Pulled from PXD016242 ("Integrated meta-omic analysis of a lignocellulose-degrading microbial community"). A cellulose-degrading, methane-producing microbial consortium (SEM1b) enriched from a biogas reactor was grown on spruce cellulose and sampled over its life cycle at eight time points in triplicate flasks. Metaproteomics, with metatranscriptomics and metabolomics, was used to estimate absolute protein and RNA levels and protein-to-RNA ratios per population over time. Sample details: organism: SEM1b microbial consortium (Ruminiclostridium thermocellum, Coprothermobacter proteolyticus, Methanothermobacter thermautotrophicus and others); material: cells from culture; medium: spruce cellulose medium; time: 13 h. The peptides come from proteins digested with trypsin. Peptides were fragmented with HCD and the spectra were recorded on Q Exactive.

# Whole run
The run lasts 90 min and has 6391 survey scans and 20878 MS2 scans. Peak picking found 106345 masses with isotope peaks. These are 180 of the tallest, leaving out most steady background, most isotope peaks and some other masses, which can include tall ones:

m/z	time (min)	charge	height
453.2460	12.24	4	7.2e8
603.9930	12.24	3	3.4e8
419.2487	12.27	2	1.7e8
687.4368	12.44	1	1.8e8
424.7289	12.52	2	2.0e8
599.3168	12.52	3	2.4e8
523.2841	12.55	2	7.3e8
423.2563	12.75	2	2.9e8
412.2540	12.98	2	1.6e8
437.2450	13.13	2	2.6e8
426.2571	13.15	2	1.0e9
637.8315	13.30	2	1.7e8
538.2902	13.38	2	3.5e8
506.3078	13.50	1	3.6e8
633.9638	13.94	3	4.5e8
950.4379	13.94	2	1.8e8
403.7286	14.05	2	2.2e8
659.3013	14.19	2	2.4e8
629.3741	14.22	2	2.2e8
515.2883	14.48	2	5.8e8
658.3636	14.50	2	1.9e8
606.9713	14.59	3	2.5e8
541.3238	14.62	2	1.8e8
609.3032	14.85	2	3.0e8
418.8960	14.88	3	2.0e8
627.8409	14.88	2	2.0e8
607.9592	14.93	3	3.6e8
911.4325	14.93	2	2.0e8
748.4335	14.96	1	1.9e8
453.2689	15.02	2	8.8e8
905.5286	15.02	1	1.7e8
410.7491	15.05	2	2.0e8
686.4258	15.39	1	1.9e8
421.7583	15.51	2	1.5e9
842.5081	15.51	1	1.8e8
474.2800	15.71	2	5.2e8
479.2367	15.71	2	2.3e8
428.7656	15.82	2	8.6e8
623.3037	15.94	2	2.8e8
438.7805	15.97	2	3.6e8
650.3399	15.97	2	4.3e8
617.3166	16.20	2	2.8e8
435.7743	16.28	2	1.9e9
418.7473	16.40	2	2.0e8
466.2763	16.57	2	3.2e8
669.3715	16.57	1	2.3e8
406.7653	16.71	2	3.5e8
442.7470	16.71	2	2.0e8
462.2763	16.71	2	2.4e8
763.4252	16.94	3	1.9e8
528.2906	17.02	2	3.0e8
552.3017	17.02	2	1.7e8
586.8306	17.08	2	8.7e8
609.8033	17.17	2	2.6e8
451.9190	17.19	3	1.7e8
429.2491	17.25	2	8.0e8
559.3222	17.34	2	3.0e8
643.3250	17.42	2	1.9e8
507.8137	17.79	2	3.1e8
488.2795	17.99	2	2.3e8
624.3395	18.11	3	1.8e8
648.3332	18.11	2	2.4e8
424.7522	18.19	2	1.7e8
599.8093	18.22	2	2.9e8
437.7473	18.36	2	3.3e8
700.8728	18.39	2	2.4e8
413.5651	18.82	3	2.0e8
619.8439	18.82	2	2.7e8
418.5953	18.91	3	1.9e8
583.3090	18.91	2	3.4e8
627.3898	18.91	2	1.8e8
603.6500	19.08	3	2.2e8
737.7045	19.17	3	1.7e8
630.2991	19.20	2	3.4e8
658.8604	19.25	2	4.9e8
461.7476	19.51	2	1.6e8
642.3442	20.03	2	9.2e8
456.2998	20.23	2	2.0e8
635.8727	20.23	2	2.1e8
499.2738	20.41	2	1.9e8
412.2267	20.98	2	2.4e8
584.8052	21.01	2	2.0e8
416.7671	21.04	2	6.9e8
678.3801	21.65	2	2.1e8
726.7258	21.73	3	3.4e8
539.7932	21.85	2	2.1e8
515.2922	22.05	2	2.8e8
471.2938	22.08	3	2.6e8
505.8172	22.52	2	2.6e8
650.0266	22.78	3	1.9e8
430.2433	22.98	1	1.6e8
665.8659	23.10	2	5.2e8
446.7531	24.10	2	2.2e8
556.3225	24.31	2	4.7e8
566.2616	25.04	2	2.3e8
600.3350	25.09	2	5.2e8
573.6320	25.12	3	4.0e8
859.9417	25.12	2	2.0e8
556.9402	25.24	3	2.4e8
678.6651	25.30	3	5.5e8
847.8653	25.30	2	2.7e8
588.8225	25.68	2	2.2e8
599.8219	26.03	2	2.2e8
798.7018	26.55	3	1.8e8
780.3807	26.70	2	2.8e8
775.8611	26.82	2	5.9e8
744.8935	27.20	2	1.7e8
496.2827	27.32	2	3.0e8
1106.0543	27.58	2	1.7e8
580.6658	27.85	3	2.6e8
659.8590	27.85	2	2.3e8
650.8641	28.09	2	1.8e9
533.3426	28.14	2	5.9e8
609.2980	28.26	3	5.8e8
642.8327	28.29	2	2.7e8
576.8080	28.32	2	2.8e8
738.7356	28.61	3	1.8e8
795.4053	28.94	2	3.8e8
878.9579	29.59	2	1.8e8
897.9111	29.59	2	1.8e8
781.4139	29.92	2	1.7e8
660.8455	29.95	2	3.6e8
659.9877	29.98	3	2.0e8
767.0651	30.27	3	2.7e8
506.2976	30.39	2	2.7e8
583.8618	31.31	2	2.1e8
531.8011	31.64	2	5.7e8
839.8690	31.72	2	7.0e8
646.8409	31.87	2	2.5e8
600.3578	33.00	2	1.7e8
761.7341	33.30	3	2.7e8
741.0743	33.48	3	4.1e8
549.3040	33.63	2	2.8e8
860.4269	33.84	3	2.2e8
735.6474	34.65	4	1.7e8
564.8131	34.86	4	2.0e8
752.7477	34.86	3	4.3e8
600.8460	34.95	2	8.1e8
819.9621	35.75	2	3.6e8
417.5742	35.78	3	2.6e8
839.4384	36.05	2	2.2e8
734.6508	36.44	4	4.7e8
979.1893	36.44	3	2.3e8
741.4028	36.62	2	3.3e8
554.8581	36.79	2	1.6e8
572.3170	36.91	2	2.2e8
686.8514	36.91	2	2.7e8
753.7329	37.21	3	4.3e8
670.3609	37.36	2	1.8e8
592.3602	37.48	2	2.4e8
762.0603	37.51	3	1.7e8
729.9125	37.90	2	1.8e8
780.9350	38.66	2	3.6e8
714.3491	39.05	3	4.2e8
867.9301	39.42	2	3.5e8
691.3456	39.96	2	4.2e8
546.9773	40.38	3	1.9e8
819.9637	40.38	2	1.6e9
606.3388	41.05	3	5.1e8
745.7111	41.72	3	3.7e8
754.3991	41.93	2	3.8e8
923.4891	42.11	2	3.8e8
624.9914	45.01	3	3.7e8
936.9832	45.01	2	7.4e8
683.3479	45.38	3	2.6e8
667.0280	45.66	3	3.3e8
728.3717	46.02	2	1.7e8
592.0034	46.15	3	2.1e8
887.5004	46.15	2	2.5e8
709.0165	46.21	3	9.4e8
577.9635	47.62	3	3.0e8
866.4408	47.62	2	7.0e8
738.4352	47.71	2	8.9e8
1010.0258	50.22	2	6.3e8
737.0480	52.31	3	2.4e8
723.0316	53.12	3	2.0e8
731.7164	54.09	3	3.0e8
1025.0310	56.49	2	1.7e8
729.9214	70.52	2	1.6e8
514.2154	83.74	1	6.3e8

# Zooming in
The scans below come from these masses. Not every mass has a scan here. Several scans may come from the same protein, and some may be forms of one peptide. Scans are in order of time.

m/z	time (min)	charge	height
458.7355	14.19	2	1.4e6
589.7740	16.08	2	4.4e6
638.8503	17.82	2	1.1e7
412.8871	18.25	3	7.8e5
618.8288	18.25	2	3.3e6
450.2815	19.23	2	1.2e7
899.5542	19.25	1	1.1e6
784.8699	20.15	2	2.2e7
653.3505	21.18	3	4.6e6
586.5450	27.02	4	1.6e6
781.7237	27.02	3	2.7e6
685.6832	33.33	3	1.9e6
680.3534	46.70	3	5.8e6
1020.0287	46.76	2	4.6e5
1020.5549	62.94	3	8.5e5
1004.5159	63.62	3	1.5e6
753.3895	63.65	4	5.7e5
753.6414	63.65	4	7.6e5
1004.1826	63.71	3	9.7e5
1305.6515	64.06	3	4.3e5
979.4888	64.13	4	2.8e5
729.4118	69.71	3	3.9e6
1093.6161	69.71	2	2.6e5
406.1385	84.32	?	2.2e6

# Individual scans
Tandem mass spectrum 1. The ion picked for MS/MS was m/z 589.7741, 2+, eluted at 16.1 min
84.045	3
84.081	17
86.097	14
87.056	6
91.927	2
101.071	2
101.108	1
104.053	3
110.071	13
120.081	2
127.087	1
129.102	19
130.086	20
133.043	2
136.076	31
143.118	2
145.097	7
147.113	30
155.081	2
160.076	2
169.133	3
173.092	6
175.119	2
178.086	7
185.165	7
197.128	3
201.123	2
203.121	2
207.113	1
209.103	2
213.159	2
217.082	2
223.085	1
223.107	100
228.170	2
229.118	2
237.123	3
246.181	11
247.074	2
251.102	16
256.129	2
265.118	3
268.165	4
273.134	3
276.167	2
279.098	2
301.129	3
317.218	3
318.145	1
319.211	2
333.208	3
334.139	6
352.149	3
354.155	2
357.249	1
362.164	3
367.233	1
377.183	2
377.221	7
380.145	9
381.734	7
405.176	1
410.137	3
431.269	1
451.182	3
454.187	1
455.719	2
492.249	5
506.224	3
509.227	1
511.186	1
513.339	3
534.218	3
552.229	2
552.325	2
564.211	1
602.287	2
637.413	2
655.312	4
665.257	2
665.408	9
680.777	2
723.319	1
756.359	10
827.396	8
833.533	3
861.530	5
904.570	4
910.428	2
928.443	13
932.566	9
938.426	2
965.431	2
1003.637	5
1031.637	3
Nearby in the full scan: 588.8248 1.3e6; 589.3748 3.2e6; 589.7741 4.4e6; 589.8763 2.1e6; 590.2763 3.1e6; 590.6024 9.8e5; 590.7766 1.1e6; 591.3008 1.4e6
Potential peptides:
1. SYTATYDMVK	0.99
Protein: UDP-N-acetylglucosamine 1-carboxyvinyltransferase (murA, A3DHV1, Acetivibrio thermocellus)
What each peak is: y1 = 147.113, y2 = 246.181, y3 = 377.221, y4 = 492.249, y5 = 655.312, y6 = 756.359, y7 = 827.396, y8 = 928.443, b2 = 251.102, b3 = 352.149, y1-H2O = 129.102, y1-NH3 = 130.086, y2-H2O = 228.170, y8-H2O = 910.428, y8-H2O²⁺ = 455.719, b3-H2O = 334.139, b4-H2O = 405.176, b5-H2O = 506.224, a2 = 223.107, int TA-CO = 145.097, int TA-H2O = 155.081, int TA = 173.092, int YT-CO = 237.123, int DM = 247.074, int YT = 265.118, int YD = 279.098, int TYD = 380.145, int YDM = 410.137, int ATYD = 451.182, int TYDM = 511.186, immonium K-NH3 = 84.081, immonium K = 101.108, immonium M = 104.053, immonium Y = 136.076
Another precursor seems to contribute: RPLQGIPVAVK, charge 2, m/z 589.37; its peaks: y3 = 317.218, y5 = 513.339, b5 = 552.325, b6 = 665.408, b8 = 861.530, b9 = 932.566, b10 = 1031.637

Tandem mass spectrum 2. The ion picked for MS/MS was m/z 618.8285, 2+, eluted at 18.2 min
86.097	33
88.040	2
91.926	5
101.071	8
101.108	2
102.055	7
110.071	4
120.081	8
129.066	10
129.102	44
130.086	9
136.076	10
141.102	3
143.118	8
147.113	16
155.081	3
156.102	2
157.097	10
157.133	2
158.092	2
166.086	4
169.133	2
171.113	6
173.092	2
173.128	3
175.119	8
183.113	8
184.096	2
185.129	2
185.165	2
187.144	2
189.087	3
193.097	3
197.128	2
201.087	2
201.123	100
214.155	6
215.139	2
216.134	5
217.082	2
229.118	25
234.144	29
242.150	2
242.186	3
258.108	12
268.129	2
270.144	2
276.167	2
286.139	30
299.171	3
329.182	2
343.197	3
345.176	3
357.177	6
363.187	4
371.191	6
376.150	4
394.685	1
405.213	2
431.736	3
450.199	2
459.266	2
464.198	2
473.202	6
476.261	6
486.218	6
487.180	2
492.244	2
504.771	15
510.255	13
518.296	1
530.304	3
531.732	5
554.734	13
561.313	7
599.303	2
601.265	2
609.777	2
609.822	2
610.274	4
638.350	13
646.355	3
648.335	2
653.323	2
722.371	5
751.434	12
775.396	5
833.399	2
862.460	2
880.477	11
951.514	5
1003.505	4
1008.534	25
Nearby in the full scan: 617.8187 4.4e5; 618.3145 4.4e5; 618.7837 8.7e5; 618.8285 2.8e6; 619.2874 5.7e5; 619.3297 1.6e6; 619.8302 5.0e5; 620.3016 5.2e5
Potential peptides:
1. DLGAEIKFESK	0.99
Protein: UDP-N-acetylglucosamine 1-carboxyvinyltransferase (murA, A3DHV1, Acetivibrio thermocellus)
What each peak is: y1 = 147.113, y2 = 234.144, y3 = 363.187, y4 = 510.255, y5 = 638.350, y6 = 751.434, y7 = 880.477, y8 = 951.514, y8²⁺ = 476.261, y9 = 1008.534, y9²⁺ = 504.771, y10²⁺ = 561.313, b2 = 229.118, b3 = 286.139, b4 = 357.177, b5 = 486.218, b6 = 599.303, b9 = 1003.505, y1-H2O = 129.102, y1-NH3 = 130.086, y2-H2O = 216.134, y3-H2O = 345.176, y4-H2O = 492.244, y7-H2O = 862.460, y7-H2O²⁺ = 431.736, b3-H2O = 268.129, a1 = 88.040, a2 = 201.123, a4 = 329.182, precursor-H2O²⁺ = 609.822, int GA-CO = 101.071, int GA = 129.066, int LG-CO = 143.118, int LG = 171.113, int AE-CO = 173.092, int ES-CO = 189.087, int AE = 201.087, int ES = 217.082, int LGA = 242.150, int IK = 242.186, int GAE = 258.108, int LGAE = 371.191, int KFE = 405.213, int EIKF = 518.296, immonium L/I = 86.097, immonium K = 101.108, immonium E = 102.055, immonium F = 120.081

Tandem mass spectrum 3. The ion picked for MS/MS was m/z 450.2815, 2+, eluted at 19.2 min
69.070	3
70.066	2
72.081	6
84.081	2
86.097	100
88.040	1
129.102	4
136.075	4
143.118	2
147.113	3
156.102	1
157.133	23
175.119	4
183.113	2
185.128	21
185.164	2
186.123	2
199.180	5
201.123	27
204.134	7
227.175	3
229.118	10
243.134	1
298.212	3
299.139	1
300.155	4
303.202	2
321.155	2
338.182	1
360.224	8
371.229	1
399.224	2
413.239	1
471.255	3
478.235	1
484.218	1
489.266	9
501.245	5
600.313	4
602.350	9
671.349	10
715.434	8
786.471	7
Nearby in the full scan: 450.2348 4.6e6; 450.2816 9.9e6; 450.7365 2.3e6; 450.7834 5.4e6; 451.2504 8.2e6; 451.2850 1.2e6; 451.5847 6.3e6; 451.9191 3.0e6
Potential peptides:
1. IAIIEGVGK	0.99
Protein: UDP-N-acetylglucosamine 1-carboxyvinyltransferase (murA, A3DHV1, Acetivibrio thermocellus)
What each peak is: y1 = 147.113, y2 = 204.134, y3 = 303.202, y4 = 360.224, y5 = 489.266, y6 = 602.350, y7 = 715.434, y8 = 786.471, b2 = 185.128, b3 = 298.212, y1-H2O = 129.102, y2-H2O = 186.123, y5-H2O = 471.255, a2 = 157.133, int II-CO = 199.180, int II = 227.175, int IE = 243.134, int IEG = 300.155, int IEGV = 399.224, int IIEG = 413.239, immonium V = 72.081, immonium K-NH3 = 84.081, immonium L/I = 86.097

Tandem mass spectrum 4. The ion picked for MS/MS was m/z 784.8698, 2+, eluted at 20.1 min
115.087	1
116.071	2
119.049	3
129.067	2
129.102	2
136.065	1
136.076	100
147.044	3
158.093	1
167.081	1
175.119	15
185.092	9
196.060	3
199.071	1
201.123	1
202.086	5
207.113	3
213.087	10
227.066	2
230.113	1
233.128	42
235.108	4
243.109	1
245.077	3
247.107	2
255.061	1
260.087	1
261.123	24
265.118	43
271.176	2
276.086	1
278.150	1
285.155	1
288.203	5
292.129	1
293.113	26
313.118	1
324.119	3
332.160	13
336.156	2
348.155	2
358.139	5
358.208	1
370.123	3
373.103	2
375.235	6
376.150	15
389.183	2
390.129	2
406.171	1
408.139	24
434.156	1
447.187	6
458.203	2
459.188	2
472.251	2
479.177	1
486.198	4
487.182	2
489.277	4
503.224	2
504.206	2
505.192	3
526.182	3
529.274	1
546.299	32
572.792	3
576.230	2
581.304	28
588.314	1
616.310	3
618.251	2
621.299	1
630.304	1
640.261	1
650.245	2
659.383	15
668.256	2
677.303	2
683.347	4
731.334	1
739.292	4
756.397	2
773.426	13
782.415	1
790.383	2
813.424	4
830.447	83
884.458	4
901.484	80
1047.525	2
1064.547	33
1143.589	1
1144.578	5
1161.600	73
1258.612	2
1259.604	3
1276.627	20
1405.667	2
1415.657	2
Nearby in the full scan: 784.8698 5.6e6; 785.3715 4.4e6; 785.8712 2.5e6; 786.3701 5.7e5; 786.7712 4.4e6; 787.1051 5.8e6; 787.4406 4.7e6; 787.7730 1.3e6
Potential peptides: unassigned

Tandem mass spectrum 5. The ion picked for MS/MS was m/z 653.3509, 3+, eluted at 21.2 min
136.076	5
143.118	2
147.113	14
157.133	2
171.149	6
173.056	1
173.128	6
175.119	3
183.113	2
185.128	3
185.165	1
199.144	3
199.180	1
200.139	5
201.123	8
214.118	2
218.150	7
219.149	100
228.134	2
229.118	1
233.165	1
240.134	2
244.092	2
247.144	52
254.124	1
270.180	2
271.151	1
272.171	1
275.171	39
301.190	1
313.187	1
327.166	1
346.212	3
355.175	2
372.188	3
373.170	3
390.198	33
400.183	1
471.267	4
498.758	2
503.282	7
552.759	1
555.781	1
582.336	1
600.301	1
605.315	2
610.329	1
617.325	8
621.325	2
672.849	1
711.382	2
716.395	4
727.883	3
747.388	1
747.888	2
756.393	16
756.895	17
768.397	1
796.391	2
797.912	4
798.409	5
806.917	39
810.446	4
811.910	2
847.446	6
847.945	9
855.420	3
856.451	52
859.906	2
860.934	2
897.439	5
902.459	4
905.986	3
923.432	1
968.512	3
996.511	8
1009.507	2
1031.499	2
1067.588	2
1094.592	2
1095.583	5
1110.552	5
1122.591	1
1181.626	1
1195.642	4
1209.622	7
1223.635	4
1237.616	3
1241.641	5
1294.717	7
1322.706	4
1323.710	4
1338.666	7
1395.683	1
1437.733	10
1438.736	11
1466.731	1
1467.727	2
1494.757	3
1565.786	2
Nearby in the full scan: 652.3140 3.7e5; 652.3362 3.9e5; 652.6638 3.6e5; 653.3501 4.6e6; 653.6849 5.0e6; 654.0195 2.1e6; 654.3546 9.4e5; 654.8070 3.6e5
Potential peptides:
1. FVVTGGRPLEGEVNIN(deam)GAK	0.99
Protein: UDP-N-acetylglucosamine 1-carboxyvinyltransferase (murA, A3DHV1, Acetivibrio thermocellus)
What each peak is: y1 = 147.113, y2 = 218.150, y3 = 275.171, y4 = 390.198, y5 = 503.282, y6 = 617.325, y7 = 716.395, y9 = 902.459, y10 = 1031.499, y12 = 1241.641, y12²⁺ = 621.325, y14²⁺ = 727.883, y15²⁺ = 756.393, y16²⁺ = 806.917, y17²⁺ = 856.451, y18²⁺ = 905.986, b2 = 247.144, b3 = 346.212, y2-H2O = 200.139, y2-NH3 = 201.123, y4-H2O = 372.188, y4-NH3 = 373.170, y6-NH3 = 600.301, y12-H2O = 1223.635, y15-NH3 = 1494.757, y15-H2O²⁺ = 747.388, y16-H2O²⁺ = 797.912, y16-NH3²⁺ = 798.409, y17-H2O²⁺ = 847.446, y17-NH3²⁺ = 847.945, b13-H2O = 1323.710, b14-NH3 = 1438.736, a2 = 219.149, int VV-CO = 171.149, int N(deam)G = 173.056, int VV = 199.144, int VN = 214.118, int NI = 228.134, int EV = 229.118, int N(deam)GA = 244.092, int GGR = 271.151, int GEVN = 400.183, y15-H2O²⁺ 13C = 747.888, y15²⁺ 13C = 756.895

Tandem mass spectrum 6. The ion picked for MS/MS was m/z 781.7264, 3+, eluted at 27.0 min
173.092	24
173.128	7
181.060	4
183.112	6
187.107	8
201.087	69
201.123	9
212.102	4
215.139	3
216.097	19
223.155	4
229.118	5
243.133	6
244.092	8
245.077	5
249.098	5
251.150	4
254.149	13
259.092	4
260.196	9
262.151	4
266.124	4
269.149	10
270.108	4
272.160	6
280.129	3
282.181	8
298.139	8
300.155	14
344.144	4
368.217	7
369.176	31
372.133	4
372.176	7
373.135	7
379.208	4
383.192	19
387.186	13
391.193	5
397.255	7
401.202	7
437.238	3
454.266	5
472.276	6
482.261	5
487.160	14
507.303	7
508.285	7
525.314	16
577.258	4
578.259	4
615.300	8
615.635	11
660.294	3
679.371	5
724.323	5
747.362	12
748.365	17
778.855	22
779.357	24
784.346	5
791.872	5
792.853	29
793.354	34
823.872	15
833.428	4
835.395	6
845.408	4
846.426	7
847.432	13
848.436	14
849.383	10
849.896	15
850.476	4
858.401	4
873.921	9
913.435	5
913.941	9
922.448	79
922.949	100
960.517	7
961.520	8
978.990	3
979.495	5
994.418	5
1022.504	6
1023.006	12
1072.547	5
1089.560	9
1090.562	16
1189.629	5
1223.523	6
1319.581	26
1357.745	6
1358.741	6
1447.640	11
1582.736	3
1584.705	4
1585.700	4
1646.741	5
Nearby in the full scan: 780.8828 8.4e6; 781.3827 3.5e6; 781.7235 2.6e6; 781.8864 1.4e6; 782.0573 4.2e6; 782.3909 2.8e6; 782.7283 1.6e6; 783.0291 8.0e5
Potential peptides:
1. AEVSLPGGC(cam)DFGFRPIDQHIK	0.99
Protein: UDP-N-acetylglucosamine 1-carboxyvinyltransferase (murA, A3DHV1, Acetivibrio thermocellus)
What each peak is: y2 = 260.196, y3 = 397.255, y4 = 525.314, y7 = 850.476, y11 = 1357.745, y11²⁺ = 679.371, y14²⁺ = 845.408, y15²⁺ = 873.921, y16²⁺ = 922.448, y17²⁺ = 978.990, y18²⁺ = 1022.504, b2 = 201.087, b3 = 300.155, b4 = 387.186, y4-H2O = 507.303, y4-NH3 = 508.285, y16-H2O²⁺ = 913.435, y16-NH3²⁺ = 913.941, b4-H2O = 369.176, b5-H2O = 482.261, b13-H2O = 1319.581, a2 = 173.092, a3 = 272.160, int PGG = 212.102, int PGGC(cam) = 372.133, int QHI = 379.208, int PGGC(cam)D = 487.160, y16²⁺ 13C = 922.949, y17²⁺ 13C = 979.495, y18²⁺ 13C = 1023.006, y11 13C = 1358.741

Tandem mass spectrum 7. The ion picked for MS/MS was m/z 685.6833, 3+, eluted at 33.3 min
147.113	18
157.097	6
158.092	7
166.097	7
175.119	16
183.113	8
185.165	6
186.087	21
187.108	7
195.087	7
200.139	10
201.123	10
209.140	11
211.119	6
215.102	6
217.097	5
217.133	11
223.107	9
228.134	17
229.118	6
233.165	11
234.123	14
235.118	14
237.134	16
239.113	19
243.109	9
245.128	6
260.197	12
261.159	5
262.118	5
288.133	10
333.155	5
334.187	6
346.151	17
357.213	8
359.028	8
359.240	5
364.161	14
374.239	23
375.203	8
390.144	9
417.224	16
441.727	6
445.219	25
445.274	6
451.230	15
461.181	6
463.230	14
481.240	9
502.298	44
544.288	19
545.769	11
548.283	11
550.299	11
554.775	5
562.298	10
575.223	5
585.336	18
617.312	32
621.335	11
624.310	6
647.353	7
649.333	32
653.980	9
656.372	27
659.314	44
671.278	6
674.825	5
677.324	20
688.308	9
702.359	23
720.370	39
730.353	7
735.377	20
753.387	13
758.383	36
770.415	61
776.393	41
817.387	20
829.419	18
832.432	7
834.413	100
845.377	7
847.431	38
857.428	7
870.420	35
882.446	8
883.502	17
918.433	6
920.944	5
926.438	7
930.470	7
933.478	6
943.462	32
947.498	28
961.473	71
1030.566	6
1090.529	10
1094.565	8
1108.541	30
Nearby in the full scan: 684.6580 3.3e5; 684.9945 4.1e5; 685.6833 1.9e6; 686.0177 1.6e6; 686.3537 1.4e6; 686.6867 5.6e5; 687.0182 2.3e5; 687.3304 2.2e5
Potential peptides:
1. EPHVVDVANFLNAM(ox)GANIK	0.99
Protein: UDP-N-acetylglucosamine 1-carboxyvinyltransferase (murA, A3DHV1, Acetivibrio thermocellus)
What each peak is: y1 = 147.113, y2 = 260.197, y3 = 374.239, y4 = 445.274, y5 = 502.298, y6 = 649.333, y7 = 720.370, y8 = 834.413, y9 = 947.498, y10 = 1094.565, b3 = 364.161, b4 = 463.230, b5 = 562.298, b6 = 677.324, b7 = 776.393, b8 = 847.431, b9 = 961.473, b9²⁺ = 481.240, b10 = 1108.541, b10²⁺ = 554.775, y3-NH3 = 357.213, y6-CH4SO = 585.336, y7-CH4SO = 656.372, y8-CH4SO = 770.415, y8-NH3 = 817.387, y9-CH4SO = 883.502, y9-NH3 = 930.470, y10-CH4SO = 1030.566, b3-H2O = 346.151, b4-H2O = 445.219, b5-H2O = 544.288, b6-H2O = 659.314, b7-H2O = 758.383, b8-H2O = 829.419, b9-H2O = 943.462, b10-H2O = 1090.529, b10-H2O²⁺ = 545.769, a9 = 933.478, int AN-CO = 158.092, int AN = 186.087, int VD-CO = 187.108, int LN-CO = 200.139, int HV-CO = 209.140, int VD = 215.102, int LN = 228.134, int FL-CO = 233.165, int NF-CO = 234.123, int PH = 235.118, int HV = 237.134, int GAN = 243.109, int FL = 261.159, int NF = 262.118, int ANF = 333.155, int PHV = 334.187, int NFL = 375.203, int NAM(ox)G = 390.144, int HVVD = 451.230, int PHVVD = 548.283, int PHVVDV = 647.353

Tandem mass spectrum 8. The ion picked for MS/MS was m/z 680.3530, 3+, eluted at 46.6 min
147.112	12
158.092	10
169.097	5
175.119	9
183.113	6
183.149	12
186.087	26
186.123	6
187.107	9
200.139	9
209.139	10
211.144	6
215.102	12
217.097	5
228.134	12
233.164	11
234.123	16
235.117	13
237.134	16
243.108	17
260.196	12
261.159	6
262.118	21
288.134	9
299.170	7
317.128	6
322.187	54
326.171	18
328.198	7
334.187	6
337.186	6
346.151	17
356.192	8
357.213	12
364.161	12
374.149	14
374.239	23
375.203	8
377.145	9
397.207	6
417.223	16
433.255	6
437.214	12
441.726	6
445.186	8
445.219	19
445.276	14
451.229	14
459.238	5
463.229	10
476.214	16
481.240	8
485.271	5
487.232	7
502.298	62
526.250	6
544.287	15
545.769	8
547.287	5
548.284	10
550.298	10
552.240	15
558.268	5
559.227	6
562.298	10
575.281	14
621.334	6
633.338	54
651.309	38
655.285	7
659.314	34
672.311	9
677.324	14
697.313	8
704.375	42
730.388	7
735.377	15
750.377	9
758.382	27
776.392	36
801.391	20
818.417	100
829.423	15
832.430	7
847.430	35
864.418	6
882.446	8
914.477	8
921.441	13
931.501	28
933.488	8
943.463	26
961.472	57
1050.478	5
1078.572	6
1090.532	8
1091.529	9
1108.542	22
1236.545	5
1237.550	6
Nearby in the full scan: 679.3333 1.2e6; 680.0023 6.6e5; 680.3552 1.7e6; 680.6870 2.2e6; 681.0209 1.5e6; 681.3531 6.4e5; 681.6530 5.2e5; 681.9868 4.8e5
Relative to scan 7, the neutral mass is about 15.99 Da lighter. The peaks in common include scan 7's b9, b9²⁺, b10, y1, y2, y3, y4 and y5. Moved by the same mass: that scan's y6 to 633.338, y7 to 704.375, y8 to 818.417, y9 to 931.501, y10 to 1078.572.
Potential peptides:
1. EPHVVDVANFLNAMGANIK	0.99
Protein: UDP-N-acetylglucosamine 1-carboxyvinyltransferase (murA, A3DHV1, Acetivibrio thermocellus)
What each peak is: y1 = 147.112, y2 = 260.196, y3 = 374.239, y4 = 445.276, y5 = 502.298, y6 = 633.338, y7 = 704.375, y8 = 818.417, y9 = 931.501, y10 = 1078.572, b3 = 364.161, b4 = 463.229, b5 = 562.298, b6 = 677.324, b7 = 776.392, b8 = 847.430, b9 = 961.472, b9²⁺ = 481.240, b10 = 1108.542, y3-NH3 = 357.213, y5-NH3 = 485.271, y8-NH3 = 801.391, y9-NH3 = 914.477, b3-H2O = 346.151, b4-H2O = 445.219, b5-H2O = 544.287, b6-H2O = 659.314, b7-H2O = 758.382, b8-H2O = 829.423, b9-H2O = 943.463, b10-H2O = 1090.532, b10-H2O²⁺ = 545.769, int AN-CO = 158.092, int AN = 186.087, int VD-CO = 187.107, int LN-CO = 200.139, int HV-CO = 209.139, int VD = 215.102, int LN = 228.134, int FL-CO = 233.164, int NF-CO = 234.123, int PH = 235.117, int HV = 237.134, int GAN = 243.108, int FL = 261.159, int NF = 262.118, int LNA = 299.170, int NAM = 317.128, int PHV = 334.187, int GANI = 356.192, int NAMG = 374.149, int NFL = 375.203, int PHVV = 433.255, int HVVD = 451.229, int PHVVD = 548.284, b10-H2O 13C = 1091.529

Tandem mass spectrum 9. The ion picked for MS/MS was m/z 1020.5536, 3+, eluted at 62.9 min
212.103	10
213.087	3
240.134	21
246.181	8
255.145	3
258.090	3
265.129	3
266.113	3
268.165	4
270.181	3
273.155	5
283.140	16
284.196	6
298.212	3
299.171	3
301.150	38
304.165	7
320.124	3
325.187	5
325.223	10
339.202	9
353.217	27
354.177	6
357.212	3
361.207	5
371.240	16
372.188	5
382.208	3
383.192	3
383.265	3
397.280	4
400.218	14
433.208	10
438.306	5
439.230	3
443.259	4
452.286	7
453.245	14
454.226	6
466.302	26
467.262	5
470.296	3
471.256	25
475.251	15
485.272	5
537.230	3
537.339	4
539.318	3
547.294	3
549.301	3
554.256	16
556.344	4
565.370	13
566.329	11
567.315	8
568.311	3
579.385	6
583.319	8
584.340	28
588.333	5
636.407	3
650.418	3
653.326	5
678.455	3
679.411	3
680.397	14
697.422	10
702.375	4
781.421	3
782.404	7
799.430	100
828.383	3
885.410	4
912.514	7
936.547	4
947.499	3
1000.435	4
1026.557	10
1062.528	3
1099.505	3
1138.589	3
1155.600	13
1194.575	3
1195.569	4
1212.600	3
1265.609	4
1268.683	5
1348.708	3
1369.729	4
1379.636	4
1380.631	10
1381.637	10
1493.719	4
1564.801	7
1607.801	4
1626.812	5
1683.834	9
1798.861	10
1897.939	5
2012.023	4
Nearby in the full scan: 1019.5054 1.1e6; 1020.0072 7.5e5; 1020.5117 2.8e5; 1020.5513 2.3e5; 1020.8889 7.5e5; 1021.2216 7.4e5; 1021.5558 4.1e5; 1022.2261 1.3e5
Potential peptides:
1. NSVVAIIPAAILVDGPC(cam)TIENIPNINDVK	0.99
Protein: UDP-N-acetylglucosamine 1-carboxyvinyltransferase (murA, A3DHV1, Acetivibrio thermocellus)
What each peak is: y2 = 246.181, y3 = 361.207, y4 = 475.251, y5 = 588.333, y6 = 702.375, y7 = 799.430, y8 = 912.514, y9 = 1026.557, y10 = 1155.600, y11 = 1268.683, y12 = 1369.729, y14 = 1626.812, y15 = 1683.834, y16 = 1798.861, y17 = 1897.939, b3 = 301.150, b4 = 400.218, b5 = 471.256, b6 = 584.340, b7 = 697.422, b10 = 936.547, y7-H2O = 781.421, y7-NH3 = 782.404, b3-H2O = 283.140, b4-H2O = 382.208, b4-NH3 = 383.192, b5-H2O = 453.245, b5-NH3 = 454.226, b6-H2O = 566.329, b6-NH3 = 567.315, b7-H2O = 679.411, b7-NH3 = 680.397, a3 = 273.155, a5 = 443.259, a6 = 556.344, int PN = 212.103, int PAA = 240.134, int PC(cam) = 258.090, int VVA = 270.181, int VAI = 284.196, int AII = 298.212, int NIP = 325.187, int IPAA = 353.217, int SVVA = 357.212, int VVAI = 383.265, int VAII = 397.280, int NIPN = 439.230, int PAAIL = 466.302, int PNIND = 554.256, int PAAILV = 565.370, int PNINDV = 653.326

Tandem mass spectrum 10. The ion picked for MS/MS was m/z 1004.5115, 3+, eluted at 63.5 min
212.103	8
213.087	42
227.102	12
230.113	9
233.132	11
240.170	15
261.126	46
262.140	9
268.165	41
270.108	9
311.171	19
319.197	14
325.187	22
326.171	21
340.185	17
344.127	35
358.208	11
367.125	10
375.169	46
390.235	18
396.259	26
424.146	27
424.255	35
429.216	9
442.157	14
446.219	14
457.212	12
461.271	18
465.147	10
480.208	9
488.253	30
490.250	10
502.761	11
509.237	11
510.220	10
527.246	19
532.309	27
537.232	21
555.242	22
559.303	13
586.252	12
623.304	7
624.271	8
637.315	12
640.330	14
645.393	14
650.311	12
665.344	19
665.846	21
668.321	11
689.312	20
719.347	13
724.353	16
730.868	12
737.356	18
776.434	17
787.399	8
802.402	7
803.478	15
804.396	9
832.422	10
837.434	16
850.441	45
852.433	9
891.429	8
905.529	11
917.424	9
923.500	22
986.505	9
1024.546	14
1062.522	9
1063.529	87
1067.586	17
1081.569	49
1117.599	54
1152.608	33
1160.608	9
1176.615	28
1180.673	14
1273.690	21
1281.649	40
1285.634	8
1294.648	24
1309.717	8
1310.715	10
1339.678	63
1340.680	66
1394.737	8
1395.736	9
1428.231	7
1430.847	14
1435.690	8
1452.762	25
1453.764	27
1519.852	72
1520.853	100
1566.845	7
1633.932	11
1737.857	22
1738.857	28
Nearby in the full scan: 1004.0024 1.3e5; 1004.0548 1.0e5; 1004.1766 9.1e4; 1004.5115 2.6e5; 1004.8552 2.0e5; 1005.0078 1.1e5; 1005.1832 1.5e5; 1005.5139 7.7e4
Potential peptides:
1. GVPGLPGGTSHSIIPDMIEAGTFMIAAAATK with an M+1 precursor	0.90
Protein: UDP-N-acetylglucosamine 1-carboxyvinyltransferase (murA, A3DHV1, Acetivibrio thermocellus)
What each peak is: y3 = 319.197, y4 = 390.235, y5 = 461.271, y6 = 532.309, y7 = 645.393, y8 = 776.434, y9 = 923.500, y10 = 1024.546, y11 = 1081.569, y12 = 1152.608, y13 = 1281.649, y14 = 1394.737, y17 = 1737.857, b4 = 311.171, b5 = 424.255, b13 = 1160.608, b14 = 1273.690, y26-NH3²⁺ = 1285.634, a5 = 396.259, y14 13C = 1395.736, y17 13C = 1738.857

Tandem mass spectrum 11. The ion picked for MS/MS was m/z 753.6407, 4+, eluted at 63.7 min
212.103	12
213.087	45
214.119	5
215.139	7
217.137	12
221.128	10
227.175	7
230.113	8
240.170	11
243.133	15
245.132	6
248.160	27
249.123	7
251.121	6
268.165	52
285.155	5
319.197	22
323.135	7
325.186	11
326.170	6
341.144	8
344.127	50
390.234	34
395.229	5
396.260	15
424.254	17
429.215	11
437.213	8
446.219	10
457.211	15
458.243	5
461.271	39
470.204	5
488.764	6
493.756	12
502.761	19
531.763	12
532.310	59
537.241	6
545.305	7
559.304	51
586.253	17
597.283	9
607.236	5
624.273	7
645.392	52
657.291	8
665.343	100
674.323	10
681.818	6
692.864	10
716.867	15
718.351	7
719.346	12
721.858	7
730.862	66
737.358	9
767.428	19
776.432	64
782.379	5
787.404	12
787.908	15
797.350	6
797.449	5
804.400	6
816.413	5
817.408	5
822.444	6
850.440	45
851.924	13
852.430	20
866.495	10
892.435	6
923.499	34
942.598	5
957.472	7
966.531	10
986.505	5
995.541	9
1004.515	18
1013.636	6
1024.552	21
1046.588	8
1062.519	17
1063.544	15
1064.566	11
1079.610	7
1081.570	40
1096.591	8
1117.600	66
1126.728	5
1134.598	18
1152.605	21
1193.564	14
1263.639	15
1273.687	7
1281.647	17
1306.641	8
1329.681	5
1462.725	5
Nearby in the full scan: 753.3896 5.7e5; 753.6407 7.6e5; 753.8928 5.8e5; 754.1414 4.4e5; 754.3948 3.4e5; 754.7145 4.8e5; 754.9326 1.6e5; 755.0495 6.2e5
Potential peptides:
1. GVPGLPGGTSHSIIPDMIEAGTFMIAAAATK with an M+1 precursor	0.90
Protein: UDP-N-acetylglucosamine 1-carboxyvinyltransferase (murA, A3DHV1, Acetivibrio thermocellus)
What each peak is: y2 = 248.160, y3 = 319.197, y4 = 390.234, y5 = 461.271, y6 = 532.310, y7 = 645.392, y8 = 776.432, y9 = 923.499, y10 = 1024.552, y11 = 1081.570, y12 = 1152.605, y13 = 1281.647, b5 = 424.254, b14 = 1273.687, y12-H2O = 1134.598, y13-H2O = 1263.639, a5 = 396.260, int PGG = 212.103, int AAA = 214.119, int AGT = 230.113, int PGL = 268.165, int AAAA = 285.155, int GLPG = 325.186, int IPD = 326.170, int PDM = 344.127, int IPDM = 457.211, int PGGTSH = 537.241, int PDMIE = 586.253, int PDMIEA = 657.291

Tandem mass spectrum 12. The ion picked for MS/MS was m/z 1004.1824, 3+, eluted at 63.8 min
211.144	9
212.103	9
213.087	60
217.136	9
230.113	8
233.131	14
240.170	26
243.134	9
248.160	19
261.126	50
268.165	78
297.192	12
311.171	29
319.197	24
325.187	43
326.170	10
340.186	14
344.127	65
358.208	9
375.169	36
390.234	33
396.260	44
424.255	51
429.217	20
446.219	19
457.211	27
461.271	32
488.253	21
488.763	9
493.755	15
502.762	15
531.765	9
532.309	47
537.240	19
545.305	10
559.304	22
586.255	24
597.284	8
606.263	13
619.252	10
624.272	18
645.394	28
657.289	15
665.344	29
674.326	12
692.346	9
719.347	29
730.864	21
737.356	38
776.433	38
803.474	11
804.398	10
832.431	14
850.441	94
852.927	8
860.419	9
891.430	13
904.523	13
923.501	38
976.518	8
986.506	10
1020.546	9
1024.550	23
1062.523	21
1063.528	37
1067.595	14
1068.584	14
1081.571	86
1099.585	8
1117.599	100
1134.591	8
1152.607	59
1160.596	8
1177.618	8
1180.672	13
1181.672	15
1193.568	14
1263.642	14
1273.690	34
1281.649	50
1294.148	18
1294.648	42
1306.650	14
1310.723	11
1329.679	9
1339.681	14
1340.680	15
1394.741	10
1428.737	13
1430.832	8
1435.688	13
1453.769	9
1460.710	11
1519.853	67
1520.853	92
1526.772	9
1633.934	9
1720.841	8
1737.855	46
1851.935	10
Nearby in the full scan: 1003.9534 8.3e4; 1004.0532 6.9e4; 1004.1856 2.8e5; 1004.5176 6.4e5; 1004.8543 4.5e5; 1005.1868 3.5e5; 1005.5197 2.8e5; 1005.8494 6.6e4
Potential peptides:
1. GVPGLPGGTSHSIIPDMIEAGTFMIAAAATK	0.99
Protein: UDP-N-acetylglucosamine 1-carboxyvinyltransferase (murA, A3DHV1, Acetivibrio thermocellus)
What each peak is: y2 = 248.160, y3 = 319.197, y4 = 390.234, y5 = 461.271, y6 = 532.309, y7 = 645.394, y8 = 776.433, y9 = 923.501, y10 = 1024.550, y11 = 1081.571, y12 = 1152.607, y13 = 1281.649, y14 = 1394.741, y17 = 1737.855, y26²⁺ = 1294.148, b4 = 311.171, b5 = 424.255, b13 = 1160.596, b14 = 1273.690, y12-H2O = 1134.591, y13-H2O = 1263.642, y17-NH3 = 1720.841, y17-H2O²⁺ = 860.419, a5 = 396.260, int PGG = 212.103, int AGT = 230.113, int PGL = 268.165, int GLPG = 325.187, int IPD = 326.170, int PDM = 344.127, int IPDM = 457.211, int PGGTSH = 537.240, int PDMIE = 586.255, int PDMIEA = 657.289, y26²⁺ 13C = 1294.648
Another precursor seems to contribute: M(ox)LNLPLELYTPIFAISR, charge 2, m/z 1004.06; its peaks: b2 = 261.126, b3 = 375.169, b4 = 488.253, y7 = 803.474, y8 = 904.523, y10 = 1180.672, y13 = 1519.853

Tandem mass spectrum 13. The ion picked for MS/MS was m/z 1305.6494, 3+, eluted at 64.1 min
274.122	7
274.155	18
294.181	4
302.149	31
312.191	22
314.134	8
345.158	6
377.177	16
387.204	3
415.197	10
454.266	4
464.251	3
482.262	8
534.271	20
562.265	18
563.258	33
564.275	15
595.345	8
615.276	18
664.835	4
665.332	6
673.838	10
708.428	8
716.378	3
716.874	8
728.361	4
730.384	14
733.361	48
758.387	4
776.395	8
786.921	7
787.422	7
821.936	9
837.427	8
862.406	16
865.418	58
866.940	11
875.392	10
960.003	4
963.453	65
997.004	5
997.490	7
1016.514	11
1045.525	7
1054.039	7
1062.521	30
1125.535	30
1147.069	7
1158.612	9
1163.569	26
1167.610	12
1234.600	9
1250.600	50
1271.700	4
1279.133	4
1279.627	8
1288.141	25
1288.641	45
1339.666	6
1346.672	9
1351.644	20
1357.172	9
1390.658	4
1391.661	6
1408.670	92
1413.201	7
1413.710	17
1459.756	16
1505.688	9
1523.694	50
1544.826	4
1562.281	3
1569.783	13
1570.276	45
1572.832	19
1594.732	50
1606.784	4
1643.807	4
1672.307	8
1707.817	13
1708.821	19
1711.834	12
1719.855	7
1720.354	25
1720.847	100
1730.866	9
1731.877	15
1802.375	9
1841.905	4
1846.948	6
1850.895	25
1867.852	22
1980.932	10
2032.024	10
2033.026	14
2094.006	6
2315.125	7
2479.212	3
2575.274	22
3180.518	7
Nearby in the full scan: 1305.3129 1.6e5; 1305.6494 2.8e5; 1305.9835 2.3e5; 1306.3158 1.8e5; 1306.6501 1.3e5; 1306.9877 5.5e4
Potential peptides:
1. TLPYPGFPTDLHPPTSVLLC(cam)LADGTSTVTEGIWDSR with an M+1 precursor	0.99
Protein: UDP-N-acetylglucosamine 1-carboxyvinyltransferase (murA, A3DHV1, Acetivibrio thermocellus)
What each peak is: y3 = 377.177, y4 = 563.258, y6 = 733.361, y7 = 862.406, y8 = 963.453, y9 = 1062.521, y10 = 1163.569, y11 = 1250.600, y12 = 1351.644, y13 = 1408.670, y14 = 1523.694, y15 = 1594.732, y16 = 1707.817, y17 = 1867.852, y18 = 1980.932, y19 = 2094.006, y24 = 2575.274, y24²⁺ = 1288.141, y26²⁺ = 1413.201, y29²⁺ = 1569.783, y32²⁺ = 1720.354, b3 = 312.191, b7 = 776.395, b12 = 1339.666, y13-H2O = 1390.658, y14-H2O = 1505.688, y24-H2O²⁺ = 1279.133, y24-NH3²⁺ = 1279.627, y32-NH3²⁺ = 1711.834, y34-NH3²⁺ = 1841.905, b3-H2O = 294.181, b7-H2O = 758.387, int LC(cam) = 274.122, int PGF = 302.149, int PTD = 314.134, int C(cam)LA = 345.158, int LLC(cam) = 387.204, int IWD = 415.197, int PPTSV = 482.262, int PYPGF = 562.265, int PTDLH = 564.275, int PPTSVL = 595.345, int PGFPTD = 615.276, y24²⁺ 13C = 1288.641, y13-H2O 13C = 1391.661, y26²⁺ 13C = 1413.710, y29²⁺ 13C = 1570.276, y16 13C = 1708.821, y32²⁺ 13C = 1720.847

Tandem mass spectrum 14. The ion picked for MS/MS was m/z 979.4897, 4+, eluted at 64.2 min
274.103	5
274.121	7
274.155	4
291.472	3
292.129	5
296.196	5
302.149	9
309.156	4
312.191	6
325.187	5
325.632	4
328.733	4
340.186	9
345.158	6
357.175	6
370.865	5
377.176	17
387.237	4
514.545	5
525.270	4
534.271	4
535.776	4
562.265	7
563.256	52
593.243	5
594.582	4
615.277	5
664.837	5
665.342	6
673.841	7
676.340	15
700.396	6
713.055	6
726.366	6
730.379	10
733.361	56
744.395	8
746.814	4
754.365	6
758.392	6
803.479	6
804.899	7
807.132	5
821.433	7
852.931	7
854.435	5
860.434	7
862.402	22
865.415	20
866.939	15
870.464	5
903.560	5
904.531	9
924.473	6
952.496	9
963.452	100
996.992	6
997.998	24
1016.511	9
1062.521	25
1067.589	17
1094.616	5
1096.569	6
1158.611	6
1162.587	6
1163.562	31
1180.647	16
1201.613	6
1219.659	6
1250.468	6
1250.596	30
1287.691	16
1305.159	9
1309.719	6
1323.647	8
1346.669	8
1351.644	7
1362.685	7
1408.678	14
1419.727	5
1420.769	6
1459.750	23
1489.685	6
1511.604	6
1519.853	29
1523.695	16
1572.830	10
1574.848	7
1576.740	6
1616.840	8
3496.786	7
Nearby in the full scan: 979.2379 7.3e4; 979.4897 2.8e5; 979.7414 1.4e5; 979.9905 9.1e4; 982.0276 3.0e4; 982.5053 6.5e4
Potential peptides:
1. TLPYPGFPTDLHPPTSVLLC(cam)LADGTSTVTEGIWDSR with an M+1 precursor	0.90
Protein: UDP-N-acetylglucosamine 1-carboxyvinyltransferase (murA, A3DHV1, Acetivibrio thermocellus)
What each peak is: y3 = 377.176, y4 = 563.256, y5 = 676.340, y6 = 733.361, y7 = 862.402, y8 = 963.452, y9 = 1062.521, y10 = 1163.562, y11 = 1250.596, y12 = 1351.644, y13 = 1408.678, y14 = 1523.695, b3 = 312.191, b7-H2O = 758.392, int DGT = 274.103, int LC(cam) = 274.121, int PGF = 302.149, int C(cam)LA = 345.158, int LADG = 357.175, int PYPGF = 562.265, int PGFPTD = 615.277

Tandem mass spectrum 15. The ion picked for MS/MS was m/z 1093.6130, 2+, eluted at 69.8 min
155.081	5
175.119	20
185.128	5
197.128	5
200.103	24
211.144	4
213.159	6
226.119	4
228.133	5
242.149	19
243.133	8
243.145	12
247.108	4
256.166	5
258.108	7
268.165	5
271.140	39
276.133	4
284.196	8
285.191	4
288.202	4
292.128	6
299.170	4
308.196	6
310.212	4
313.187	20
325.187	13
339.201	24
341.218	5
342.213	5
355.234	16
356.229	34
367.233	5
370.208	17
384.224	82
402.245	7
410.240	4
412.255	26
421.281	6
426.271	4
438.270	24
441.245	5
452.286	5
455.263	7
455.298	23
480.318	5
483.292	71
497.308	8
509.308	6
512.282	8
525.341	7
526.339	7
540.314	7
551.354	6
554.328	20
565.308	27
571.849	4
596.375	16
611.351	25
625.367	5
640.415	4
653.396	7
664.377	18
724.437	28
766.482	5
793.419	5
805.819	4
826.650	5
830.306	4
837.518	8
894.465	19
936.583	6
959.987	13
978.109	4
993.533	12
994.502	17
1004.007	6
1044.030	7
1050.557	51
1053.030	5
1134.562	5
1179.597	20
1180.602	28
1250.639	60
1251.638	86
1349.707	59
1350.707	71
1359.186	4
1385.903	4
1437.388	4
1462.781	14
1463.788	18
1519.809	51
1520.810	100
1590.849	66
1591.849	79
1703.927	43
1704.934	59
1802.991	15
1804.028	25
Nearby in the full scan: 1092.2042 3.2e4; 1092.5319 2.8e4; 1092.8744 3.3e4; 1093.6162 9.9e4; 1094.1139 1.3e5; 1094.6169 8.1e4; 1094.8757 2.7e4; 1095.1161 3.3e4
Potential peptides:
1. AGAALVIAGLVAEGVTEVYNIR	0.99
Protein: UDP-N-acetylglucosamine 1-carboxyvinyltransferase (murA, A3DHV1, Acetivibrio thermocellus)
What each peak is: y1 = 175.119, y2 = 288.202, y3 = 402.245, y4 = 565.308, y5 = 664.377, y6 = 793.419, y7 = 894.465, y8 = 993.533, y9 = 1050.557, y10 = 1179.597, y11 = 1250.639, y12 = 1349.707, y13 = 1462.781, y14 = 1519.809, y15 = 1590.849, y16 = 1703.927, y17 = 1802.991, b3 = 200.103, b4 = 271.140, b5 = 384.224, b6 = 483.292, b7 = 596.375, b9 = 724.437, b10 = 837.518, b11 = 936.583, a4 = 243.145, a5 = 356.229, a6 = 455.298, int AL = 185.128, int LV = 213.159, int NI = 228.133, int IAG = 242.149, int AAL = 256.166, int AEG = 258.108, int ALV = 284.196, int GAAL = 313.187, int VIAG = 341.218, int AALV = 355.234, y10 13C = 1180.602, y11 13C = 1251.638, y12 13C = 1350.707, y13 13C = 1463.788, y15 13C = 1591.849, y16 13C = 1704.934

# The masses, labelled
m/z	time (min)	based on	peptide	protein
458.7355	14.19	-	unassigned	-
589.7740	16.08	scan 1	SYTATYDMVK	murA
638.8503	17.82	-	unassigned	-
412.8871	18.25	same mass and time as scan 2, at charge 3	DLGAEIKFESK	murA
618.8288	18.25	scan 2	DLGAEIKFESK	murA
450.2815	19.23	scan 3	IAIIEGVGK	murA
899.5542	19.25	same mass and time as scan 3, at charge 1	IAIIEGVGK	murA
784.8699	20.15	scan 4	unassigned	-
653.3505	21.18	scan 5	FVVTGGRPLEGEVNIN(deam)GAK	murA
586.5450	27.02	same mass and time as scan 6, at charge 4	AEVSLPGGC(cam)DFGFRPIDQHIK	murA
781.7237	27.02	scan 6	AEVSLPGGC(cam)DFGFRPIDQHIK	murA
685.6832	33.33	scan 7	EPHVVDVANFLNAM(ox)GANIK	murA
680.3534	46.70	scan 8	EPHVVDVANFLNAMGANIK	murA
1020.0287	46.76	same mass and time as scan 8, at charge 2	EPHVVDVANFLNAMGANIK	murA
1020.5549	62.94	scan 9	NSVVAIIPAAILVDGPC(cam)TIENIPNINDVK	murA
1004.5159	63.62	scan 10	GVPGLPGGTSHSIIPDMIEAGTFMIAAAATK with an M+1 precursor	murA
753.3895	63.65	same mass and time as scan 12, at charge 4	GVPGLPGGTSHSIIPDMIEAGTFMIAAAATK	murA
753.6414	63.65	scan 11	GVPGLPGGTSHSIIPDMIEAGTFMIAAAATK with an M+1 precursor	murA
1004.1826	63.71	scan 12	GVPGLPGGTSHSIIPDMIEAGTFMIAAAATK	murA
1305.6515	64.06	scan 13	TLPYPGFPTDLHPPTSVLLC(cam)LADGTSTVTEGIWDSR with an M+1 precursor	murA
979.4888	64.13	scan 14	TLPYPGFPTDLHPPTSVLLC(cam)LADGTSTVTEGIWDSR with an M+1 precursor	murA
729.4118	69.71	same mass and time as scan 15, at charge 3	AGAALVIAGLVAEGVTEVYNIR	murA
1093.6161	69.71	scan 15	AGAALVIAGLVAEGVTEVYNIR	murA
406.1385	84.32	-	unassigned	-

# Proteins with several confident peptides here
- Scans 1, 2, 3, 5, 6, 7, 8, 9, 10, 11, 12, 13, 14 and 15: 10 peptides of UDP-N-acetylglucosamine 1-carboxyvinyltransferase (murA, A3DHV1, Acetivibrio thermocellus). These scans cover residues 4-51, 59-69, 81-90, 109-129, 189-207, 218-248, 297-332, 352-360 and 373-394 of its 417 residues.